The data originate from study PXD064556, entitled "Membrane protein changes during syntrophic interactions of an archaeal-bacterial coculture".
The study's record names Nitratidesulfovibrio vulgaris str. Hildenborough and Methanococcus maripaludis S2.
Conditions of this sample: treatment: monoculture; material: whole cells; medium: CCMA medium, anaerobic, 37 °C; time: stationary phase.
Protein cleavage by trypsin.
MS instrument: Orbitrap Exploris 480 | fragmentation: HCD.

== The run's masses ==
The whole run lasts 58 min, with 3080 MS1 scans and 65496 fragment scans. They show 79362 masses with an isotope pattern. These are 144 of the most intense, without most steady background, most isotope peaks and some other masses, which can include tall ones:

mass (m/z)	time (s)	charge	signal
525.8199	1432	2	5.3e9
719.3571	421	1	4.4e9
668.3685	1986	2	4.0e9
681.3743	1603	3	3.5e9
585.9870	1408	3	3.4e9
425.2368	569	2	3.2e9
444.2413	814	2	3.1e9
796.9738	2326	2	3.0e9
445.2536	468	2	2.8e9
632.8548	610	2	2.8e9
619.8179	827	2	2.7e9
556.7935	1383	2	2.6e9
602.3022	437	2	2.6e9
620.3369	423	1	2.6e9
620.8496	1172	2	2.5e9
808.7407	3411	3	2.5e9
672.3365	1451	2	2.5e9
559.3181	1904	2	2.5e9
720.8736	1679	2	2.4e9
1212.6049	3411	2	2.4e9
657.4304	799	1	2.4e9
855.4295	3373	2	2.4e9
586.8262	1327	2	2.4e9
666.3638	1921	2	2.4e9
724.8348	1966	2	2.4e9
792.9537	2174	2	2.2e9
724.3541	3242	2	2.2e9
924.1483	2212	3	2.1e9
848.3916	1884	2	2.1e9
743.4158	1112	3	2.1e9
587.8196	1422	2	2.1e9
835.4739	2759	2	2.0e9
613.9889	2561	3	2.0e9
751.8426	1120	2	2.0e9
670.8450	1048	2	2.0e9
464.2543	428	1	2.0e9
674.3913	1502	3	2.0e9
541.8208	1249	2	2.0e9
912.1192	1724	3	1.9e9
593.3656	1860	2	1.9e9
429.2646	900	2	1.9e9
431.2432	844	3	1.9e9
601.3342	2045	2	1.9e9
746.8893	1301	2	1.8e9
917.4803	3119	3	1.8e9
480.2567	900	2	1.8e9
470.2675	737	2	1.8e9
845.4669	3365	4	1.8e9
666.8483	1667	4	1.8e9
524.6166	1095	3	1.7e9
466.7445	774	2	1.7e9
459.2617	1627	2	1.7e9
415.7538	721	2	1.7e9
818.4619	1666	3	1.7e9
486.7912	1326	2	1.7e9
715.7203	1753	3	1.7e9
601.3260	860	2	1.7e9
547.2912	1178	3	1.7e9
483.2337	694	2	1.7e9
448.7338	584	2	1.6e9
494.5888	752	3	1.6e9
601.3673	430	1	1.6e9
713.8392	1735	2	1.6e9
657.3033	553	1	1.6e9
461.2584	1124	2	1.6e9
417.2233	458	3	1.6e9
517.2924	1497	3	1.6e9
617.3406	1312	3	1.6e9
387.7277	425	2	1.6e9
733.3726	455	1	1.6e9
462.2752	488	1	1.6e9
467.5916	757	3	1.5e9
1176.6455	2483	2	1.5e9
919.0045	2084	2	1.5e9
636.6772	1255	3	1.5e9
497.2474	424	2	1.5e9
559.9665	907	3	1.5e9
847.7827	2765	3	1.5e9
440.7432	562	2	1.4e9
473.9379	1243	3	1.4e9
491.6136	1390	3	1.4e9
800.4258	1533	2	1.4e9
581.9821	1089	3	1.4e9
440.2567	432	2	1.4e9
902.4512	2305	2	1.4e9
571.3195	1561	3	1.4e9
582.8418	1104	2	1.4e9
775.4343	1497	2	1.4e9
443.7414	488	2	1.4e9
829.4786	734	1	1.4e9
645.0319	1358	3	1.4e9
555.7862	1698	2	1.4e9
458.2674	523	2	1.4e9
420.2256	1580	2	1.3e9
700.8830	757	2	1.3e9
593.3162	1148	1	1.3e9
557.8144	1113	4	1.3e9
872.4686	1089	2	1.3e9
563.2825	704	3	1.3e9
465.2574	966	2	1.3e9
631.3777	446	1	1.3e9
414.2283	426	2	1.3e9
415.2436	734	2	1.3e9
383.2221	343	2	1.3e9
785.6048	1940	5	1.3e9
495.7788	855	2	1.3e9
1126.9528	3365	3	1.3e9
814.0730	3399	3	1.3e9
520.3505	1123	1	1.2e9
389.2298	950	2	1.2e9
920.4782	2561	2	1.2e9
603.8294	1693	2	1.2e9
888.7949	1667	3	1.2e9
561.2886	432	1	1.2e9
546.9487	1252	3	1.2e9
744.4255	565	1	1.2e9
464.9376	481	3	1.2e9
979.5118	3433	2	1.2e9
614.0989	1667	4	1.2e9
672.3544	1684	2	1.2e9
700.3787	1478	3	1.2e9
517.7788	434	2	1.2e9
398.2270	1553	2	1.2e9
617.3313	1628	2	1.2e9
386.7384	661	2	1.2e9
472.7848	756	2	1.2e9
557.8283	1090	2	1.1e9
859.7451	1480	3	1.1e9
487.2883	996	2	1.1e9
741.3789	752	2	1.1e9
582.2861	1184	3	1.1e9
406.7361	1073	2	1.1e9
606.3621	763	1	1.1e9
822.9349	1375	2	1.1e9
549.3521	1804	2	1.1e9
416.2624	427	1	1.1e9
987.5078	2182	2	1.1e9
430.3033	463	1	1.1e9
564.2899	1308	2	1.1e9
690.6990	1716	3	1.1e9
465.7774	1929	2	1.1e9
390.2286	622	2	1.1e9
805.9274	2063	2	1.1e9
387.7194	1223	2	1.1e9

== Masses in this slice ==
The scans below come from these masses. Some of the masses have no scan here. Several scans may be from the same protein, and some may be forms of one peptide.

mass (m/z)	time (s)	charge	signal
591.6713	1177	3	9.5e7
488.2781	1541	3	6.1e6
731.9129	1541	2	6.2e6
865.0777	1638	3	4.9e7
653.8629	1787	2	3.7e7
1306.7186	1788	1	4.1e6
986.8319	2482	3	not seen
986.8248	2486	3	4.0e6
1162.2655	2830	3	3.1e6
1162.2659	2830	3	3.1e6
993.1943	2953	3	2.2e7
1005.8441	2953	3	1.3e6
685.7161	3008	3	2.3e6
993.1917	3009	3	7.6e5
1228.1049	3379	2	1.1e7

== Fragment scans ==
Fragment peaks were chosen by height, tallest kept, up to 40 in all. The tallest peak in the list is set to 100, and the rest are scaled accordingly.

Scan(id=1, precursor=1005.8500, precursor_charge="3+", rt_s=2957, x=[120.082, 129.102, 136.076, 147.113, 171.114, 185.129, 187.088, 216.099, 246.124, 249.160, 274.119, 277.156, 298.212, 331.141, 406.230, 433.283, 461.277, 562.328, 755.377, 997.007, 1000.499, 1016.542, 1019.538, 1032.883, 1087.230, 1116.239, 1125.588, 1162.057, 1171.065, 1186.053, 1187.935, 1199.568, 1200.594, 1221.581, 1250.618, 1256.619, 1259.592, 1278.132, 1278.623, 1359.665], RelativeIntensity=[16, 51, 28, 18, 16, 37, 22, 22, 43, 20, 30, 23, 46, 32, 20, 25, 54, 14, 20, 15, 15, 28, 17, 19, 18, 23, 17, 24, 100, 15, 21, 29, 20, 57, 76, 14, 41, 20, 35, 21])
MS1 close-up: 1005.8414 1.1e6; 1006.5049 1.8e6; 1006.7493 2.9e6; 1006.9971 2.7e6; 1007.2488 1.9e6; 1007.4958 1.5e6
Putative peptide: LAIYITPNAGSAAIDMNQVVLTLSDGTTK + a potassium ion in place of a proton (+37.956 Da) (site open)
Match probability: 0.40
Fragment matches: 129.102 [y1-H2O], 136.076 [Y immonium], 147.113 [y1], 185.129 [b2], 216.099 [int AGS], 298.212 [b3], 406.230 [y4], 433.283 [a4], 461.277 [b4], 1162.057 [y23-H2O++], 1171.065 [y23++], 1221.581 [y24++], 1278.132 [y25++], 1278.623 [y25++ iso1], 1359.665 [y26++]

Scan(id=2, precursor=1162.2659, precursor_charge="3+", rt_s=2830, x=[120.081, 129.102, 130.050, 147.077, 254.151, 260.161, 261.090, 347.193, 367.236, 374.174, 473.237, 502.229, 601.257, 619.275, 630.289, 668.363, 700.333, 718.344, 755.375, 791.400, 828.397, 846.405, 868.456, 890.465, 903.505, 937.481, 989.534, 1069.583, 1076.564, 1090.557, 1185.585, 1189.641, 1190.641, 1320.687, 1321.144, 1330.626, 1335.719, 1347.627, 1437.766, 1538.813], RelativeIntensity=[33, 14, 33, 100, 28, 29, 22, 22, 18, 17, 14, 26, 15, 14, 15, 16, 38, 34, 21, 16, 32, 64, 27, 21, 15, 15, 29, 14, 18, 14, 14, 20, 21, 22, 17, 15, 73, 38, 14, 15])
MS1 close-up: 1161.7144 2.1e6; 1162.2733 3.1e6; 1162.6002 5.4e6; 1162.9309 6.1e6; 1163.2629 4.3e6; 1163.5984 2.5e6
Putative peptide: MEISGTVQPEFGAPGVISFTTPSTFTEKVVSLQ
Match probability: 0.90
Fragment matches: 120.081 [F immonium], 130.050 [y1-NH3], 147.077 [y1], 254.151 [int PGV], 260.161 [y2], 261.090 [b2], 347.193 [y3], 367.236 [int PGVI], 374.174 [b3], 502.229 [int QPEF], 619.275 [b6], 668.363 [y12++], 700.333 [b7-H2O], 718.344 [b7], 828.397 [b8-H2O], 846.405 [b8], 1069.583 [y20++], 1335.719 [y12], 1347.627 [b13]

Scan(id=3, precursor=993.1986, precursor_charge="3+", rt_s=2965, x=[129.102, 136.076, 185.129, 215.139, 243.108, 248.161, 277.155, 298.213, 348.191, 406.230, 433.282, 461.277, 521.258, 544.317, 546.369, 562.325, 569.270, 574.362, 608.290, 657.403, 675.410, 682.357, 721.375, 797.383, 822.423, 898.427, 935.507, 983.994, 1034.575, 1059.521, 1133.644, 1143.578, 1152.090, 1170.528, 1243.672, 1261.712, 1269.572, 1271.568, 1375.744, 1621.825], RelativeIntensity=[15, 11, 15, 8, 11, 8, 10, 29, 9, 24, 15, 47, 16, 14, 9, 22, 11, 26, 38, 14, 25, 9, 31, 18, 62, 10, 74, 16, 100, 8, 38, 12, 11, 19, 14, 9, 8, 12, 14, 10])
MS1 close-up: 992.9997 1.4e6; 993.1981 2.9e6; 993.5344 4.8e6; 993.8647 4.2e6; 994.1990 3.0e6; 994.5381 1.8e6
Putative peptide: LAIYITPNAGSAAIDMNQVVLTLSDGTTK
Match probability: 0.99
Fragment matches: 129.102 [y1-H2O], 136.076 [Y immonium], 185.129 [b2], 215.139 [int IT], 243.108 [int NQ], 248.161 [y2], 277.155 [int IY], 298.213 [b3], 348.191 [int AIY], 406.230 [y4], 433.282 [a4], 461.277 [b4], 521.258 [y5], 546.369 [a5], 574.362 [b5], 608.290 [y6], 657.403 [b6-H2O], 675.410 [b6], 721.375 [y7], 822.423 [y8], 935.507 [y9], 1034.575 [y10], 1133.644 [y11], 1143.578 [y23-NH3++], 1152.090 [y23++], 1243.672 [b13], 1261.712 [y12], 1375.744 [y13], 1621.825 [y15]

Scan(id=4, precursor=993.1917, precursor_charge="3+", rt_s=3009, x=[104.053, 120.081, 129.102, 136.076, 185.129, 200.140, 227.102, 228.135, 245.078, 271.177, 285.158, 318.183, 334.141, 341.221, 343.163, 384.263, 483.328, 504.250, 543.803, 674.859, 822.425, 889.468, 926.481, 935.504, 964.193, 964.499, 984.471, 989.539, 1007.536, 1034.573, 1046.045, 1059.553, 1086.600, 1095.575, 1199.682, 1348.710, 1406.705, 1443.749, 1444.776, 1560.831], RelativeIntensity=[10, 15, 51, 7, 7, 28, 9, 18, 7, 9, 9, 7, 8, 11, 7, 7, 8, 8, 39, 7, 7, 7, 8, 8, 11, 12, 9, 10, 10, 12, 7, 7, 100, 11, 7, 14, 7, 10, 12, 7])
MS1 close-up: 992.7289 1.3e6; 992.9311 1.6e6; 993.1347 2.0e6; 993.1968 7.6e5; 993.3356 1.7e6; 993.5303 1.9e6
Same precursor as scan 3. The peaks in common include that scan's b2, y8, y9 and y10.
Putative peptide: LAIYITPNAGSAAIDMNQVVLTLSDGTTK
Match probability: 0.60
Fragment matches: 104.053 [M immonium], 129.102 [y1-H2O], 136.076 [Y immonium], 185.129 [b2], 822.425 [y8], 935.504 [y9], 1034.573 [y10]

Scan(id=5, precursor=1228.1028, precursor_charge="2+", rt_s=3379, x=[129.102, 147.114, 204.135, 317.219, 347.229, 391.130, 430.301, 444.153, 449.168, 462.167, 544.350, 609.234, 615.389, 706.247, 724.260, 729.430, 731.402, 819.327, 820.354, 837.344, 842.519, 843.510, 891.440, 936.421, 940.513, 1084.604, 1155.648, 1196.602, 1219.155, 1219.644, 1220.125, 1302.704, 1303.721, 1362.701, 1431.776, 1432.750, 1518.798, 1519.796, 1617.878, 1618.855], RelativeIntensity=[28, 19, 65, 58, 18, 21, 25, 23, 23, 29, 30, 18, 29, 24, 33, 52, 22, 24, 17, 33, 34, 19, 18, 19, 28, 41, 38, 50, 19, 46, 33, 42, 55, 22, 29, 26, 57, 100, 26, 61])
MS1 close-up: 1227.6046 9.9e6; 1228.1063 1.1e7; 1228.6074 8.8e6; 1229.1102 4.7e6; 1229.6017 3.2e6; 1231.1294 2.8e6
Putative peptide: GSMDAFDIVSEFANQLNANIIGK as its M+1 isotope
Match probability: 0.90
Fragment matches: 129.102 [y1-H2O], 147.114 [y1], 204.135 [y2], 317.219 [y3], 391.130 [b4], 430.301 [y4], 444.153 [b5-H2O], 449.168 [int DAFD], 462.167 [b5], 544.350 [y5], 609.234 [b6], 615.389 [y6], 706.247 [b7-H2O], 724.260 [b7], 729.430 [y7], 819.327 [b8-H2O], 837.344 [b8], 842.519 [y8], 936.421 [b9], 1084.604 [y10], 1155.648 [y11], 1302.704 [y12], 1431.776 [y13], 1518.798 [y14], 1519.796 [y14 iso1], 1617.878 [y15]

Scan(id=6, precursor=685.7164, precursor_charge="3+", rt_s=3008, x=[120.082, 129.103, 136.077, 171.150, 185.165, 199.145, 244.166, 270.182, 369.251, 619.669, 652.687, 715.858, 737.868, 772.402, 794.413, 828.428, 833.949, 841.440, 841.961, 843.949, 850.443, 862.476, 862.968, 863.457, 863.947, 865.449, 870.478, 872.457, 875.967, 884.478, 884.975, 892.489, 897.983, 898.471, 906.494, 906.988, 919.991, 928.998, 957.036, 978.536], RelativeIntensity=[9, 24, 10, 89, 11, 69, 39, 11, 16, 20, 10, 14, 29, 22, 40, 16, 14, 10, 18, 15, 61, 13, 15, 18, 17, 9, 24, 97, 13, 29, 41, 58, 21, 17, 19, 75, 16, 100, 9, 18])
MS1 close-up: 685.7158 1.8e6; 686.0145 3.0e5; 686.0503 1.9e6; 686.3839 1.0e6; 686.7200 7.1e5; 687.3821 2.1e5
Putative peptide: no confident match

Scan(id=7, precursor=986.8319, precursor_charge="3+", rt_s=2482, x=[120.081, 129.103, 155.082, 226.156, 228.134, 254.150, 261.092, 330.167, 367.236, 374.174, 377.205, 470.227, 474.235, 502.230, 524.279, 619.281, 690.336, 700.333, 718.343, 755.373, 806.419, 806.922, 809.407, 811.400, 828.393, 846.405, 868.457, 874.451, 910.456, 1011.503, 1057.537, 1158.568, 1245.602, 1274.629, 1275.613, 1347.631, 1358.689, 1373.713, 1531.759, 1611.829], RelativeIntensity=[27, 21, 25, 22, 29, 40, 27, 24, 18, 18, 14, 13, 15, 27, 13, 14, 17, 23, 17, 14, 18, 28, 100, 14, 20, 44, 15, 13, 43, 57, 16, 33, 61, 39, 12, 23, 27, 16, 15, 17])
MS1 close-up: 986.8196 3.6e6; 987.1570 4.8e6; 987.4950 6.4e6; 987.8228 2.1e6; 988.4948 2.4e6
Against scan 2, the neutral mass is about 526.30 Da lighter. The peaks in common include scan 2's b2, b3, b6, b7, b8 and b13. Shifted by that mass, divided by the ion's charge: scan 2's y12 to 809.407 (y7 here), y20++ to 806.419 (y15++ here).
Putative peptide: MEISGTVQPEFGAPGVISFTTPSTFTEK
Match probability: 0.90
Fragment matches: 120.081 [F immonium], 129.103 [y1-H2O], 155.082 [int PG], 228.134 [int VQ], 254.150 [int PGV], 261.092 [b2], 367.236 [int PGVI], 374.174 [b3], 377.205 [y3], 502.230 [int QPEF], 524.279 [y4], 619.281 [b6], 700.333 [b7-H2O], 718.343 [b7], 806.419 [y15++], 806.922 [y15++ iso1], 809.407 [y7], 828.393 [b8-H2O], 846.405 [b8], 910.456 [y8], 1011.503 [y9], 1158.568 [y10], 1245.602 [y11], 1347.631 [b13], 1358.689 [y12], 1611.829 [y15]
Another precursor seems to contribute: TLDISAVSNAQAIADEVEK, charge 2, m/z 987.51; its peaks: 330.167 [b3], 690.336 [y6], 874.451 [y8], 1274.629 [y12], 1531.759 [y15]

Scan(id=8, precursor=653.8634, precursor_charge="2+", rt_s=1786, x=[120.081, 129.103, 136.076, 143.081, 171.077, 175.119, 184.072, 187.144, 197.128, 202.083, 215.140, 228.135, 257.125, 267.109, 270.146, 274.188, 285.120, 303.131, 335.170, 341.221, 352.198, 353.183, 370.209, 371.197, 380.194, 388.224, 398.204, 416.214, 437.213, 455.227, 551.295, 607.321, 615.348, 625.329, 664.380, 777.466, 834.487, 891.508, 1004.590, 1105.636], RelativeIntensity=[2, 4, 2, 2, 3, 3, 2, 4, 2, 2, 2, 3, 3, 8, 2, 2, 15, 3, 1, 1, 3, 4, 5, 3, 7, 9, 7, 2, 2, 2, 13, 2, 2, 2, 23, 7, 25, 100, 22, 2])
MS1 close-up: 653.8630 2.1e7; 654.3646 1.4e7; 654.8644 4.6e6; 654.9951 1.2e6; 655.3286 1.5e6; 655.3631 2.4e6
Putative peptide: GGSTLGGIIYNVR
Match probability: 0.99
Fragment matches: 136.076 [Y immonium], 175.119 [y1], 184.072 [b3-H2O], 187.144 [int TL-CO], 197.128 [int TL-H2O], 202.083 [b3], 215.140 [int TL], 228.135 [int LGG], 274.188 [y2], 285.120 [b4-H2O], 303.131 [b4], 341.221 [int LGGI], 398.204 [b5-H2O], 416.214 [b5], 455.227 [b6-H2O], 551.295 [y4], 625.329 [b8-H2O], 664.380 [y5], 777.466 [y6], 834.487 [y7], 891.508 [y8], 1004.590 [y9], 1105.636 [y10]

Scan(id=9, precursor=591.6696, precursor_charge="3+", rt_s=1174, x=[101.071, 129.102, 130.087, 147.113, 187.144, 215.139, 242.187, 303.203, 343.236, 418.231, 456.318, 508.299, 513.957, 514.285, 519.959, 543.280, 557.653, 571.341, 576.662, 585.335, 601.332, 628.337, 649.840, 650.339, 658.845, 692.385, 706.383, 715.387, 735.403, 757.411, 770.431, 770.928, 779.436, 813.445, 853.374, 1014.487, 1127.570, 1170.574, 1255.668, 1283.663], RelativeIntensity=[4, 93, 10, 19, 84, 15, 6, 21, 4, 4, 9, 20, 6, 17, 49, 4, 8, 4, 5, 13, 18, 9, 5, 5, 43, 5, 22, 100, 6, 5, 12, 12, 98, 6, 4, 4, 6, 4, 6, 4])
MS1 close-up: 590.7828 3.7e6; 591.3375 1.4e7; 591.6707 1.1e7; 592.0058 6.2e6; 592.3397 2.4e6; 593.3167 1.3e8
Putative peptide: no confident match

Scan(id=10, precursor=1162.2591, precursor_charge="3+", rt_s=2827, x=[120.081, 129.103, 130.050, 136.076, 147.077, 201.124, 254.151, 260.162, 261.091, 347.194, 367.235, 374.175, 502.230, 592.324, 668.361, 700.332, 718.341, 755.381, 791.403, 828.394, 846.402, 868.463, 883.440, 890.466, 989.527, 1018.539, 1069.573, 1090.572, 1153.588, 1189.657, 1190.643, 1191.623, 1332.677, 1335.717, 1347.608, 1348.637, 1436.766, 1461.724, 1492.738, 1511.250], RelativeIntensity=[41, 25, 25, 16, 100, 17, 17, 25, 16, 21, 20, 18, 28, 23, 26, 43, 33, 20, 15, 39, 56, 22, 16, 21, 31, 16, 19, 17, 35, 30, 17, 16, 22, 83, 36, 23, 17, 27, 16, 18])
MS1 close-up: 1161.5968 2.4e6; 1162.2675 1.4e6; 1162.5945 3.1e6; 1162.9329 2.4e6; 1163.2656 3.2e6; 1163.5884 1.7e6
The same precursor as scan 2 and at about the same time. Shared peaks include scan 2's b7, b8, y1, y2, y3, y12, y12++ and y20++.
Putative peptide: MEISGTVQPEFGAPGVISFTTPSTFTEKVVSLQ
Match probability: 0.90
Fragment matches: 120.081 [F immonium], 130.050 [y1-NH3], 147.077 [y1], 201.124 [int IS], 254.151 [int PGV], 260.162 [y2], 261.091 [b2], 347.194 [y3], 367.235 [int PGVI], 374.175 [b3], 502.230 [int QPEF], 668.361 [y12++], 700.332 [b7-H2O], 718.341 [b7], 828.394 [b8-H2O], 846.402 [b8], 1069.573 [y20++], 1335.717 [y12], 1436.766 [y13], 1461.724 [b28-H2O++], 1511.250 [b29-H2O++]

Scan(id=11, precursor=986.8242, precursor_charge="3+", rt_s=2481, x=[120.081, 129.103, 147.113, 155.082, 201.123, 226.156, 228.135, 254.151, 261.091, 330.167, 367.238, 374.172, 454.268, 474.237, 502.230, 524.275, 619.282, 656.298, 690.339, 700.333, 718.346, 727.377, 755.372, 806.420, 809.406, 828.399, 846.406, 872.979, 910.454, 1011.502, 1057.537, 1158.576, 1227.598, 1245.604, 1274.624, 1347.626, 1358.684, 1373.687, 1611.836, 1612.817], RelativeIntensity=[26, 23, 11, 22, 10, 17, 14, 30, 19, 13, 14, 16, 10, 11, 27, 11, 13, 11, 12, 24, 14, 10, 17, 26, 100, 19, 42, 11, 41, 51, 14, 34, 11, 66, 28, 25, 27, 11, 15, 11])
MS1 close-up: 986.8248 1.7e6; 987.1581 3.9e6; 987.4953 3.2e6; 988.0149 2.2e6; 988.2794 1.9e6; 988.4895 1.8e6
The same precursor as scan 7 and at about the same time. The peaks in common include that scan's y7, y8, y9, y10, y11, y12, y15 and y15++.
Putative peptide: MEISGTVQPEFGAPGVISFTTPSTFTEK
Match probability: 0.99
Fragment matches: 120.081 [F immonium], 129.103 [y1-H2O], 147.113 [y1], 155.082 [int PG], 201.123 [int IS], 228.135 [int VQ], 254.151 [int PGV], 261.091 [b2], 330.167 [int EIS], 367.238 [int PGVI], 374.172 [b3], 454.268 [int PGVIS], 502.230 [int QPEF], 524.275 [y4], 619.282 [b6], 700.333 [b7-H2O], 718.346 [b7], 806.420 [y15++], 809.406 [y7], 828.399 [b8-H2O], 846.406 [b8], 910.454 [y8], 1011.502 [y9], 1158.576 [y10], 1227.598 [y11-H2O], 1245.604 [y11], 1347.626 [b13], 1358.684 [y12], 1611.836 [y15]

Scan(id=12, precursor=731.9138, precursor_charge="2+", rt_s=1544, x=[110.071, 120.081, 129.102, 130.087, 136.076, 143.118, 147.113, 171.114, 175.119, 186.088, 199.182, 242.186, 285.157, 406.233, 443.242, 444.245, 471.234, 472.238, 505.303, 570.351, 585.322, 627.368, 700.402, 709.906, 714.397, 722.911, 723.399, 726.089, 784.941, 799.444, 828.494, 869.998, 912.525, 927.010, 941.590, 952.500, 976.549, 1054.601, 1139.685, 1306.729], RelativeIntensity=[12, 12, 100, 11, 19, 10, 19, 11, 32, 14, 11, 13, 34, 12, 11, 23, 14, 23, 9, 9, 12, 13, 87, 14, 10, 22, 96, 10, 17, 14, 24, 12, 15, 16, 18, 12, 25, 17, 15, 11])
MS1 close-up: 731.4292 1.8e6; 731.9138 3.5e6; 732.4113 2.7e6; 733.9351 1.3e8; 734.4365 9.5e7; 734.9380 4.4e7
Putative peptide: RGGSTLGGIIYNVR
Match probability: 0.90
Fragment matches: 136.076 [Y immonium], 175.119 [y1], 722.911 [precursor-H2O++], 723.399 [precursor-NH3++], 799.444 [b9], 912.525 [b10], 1306.729 [y13]

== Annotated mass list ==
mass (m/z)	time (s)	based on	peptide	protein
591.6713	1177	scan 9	unknown	-
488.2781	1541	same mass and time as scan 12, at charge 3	RGGSTLGGIIYNVR	nifH
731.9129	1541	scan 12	RGGSTLGGIIYNVR	nifH
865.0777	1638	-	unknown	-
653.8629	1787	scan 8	GGSTLGGIIYNVR	nifH
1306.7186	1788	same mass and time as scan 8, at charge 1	GGSTLGGIIYNVR	nifH
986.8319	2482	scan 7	MEISGTVQPEFGAPGVISFTTPSTFTEK	flaB2
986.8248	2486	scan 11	MEISGTVQPEFGAPGVISFTTPSTFTEK	flaB2
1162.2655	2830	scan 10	MEISGTVQPEFGAPGVISFTTPSTFTEKVVSLQ	flaB2
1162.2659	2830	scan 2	MEISGTVQPEFGAPGVISFTTPSTFTEKVVSLQ	flaB2
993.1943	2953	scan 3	LAIYITPNAGSAAIDMNQVVLTLSDGTTK	flaB2
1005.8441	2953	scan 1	LAIYITPNAGSAAIDMNQVVLTLSDGTTK, carrying a potassium ion in place of a proton (+37.956 Da) at an undetermined site (only a guess)	flaB2, if the peptide is right
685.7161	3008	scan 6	unknown	-
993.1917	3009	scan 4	LAIYITPNAGSAAIDMNQVVLTLSDGTTK (uncertain)	flaB2, if the peptide is right
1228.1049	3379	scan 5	GSMDAFDIVSEFANQLNANIIGK as its M+1 isotope	-

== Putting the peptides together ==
- Scans 2, 3, 7, 10 and 11: 3 peptides of Flagellin (flaB2, Q6LWP2). These scans cover residues 82-110 and 184-216 of its 216 residues. Scans 1 and 4 may belong here too.
- Scans 8 and 12: 2 peptides of Nitrogenase iron protein (nifH, A0A7J9NMH6). These scans cover residues 184-197 of its 292 residues.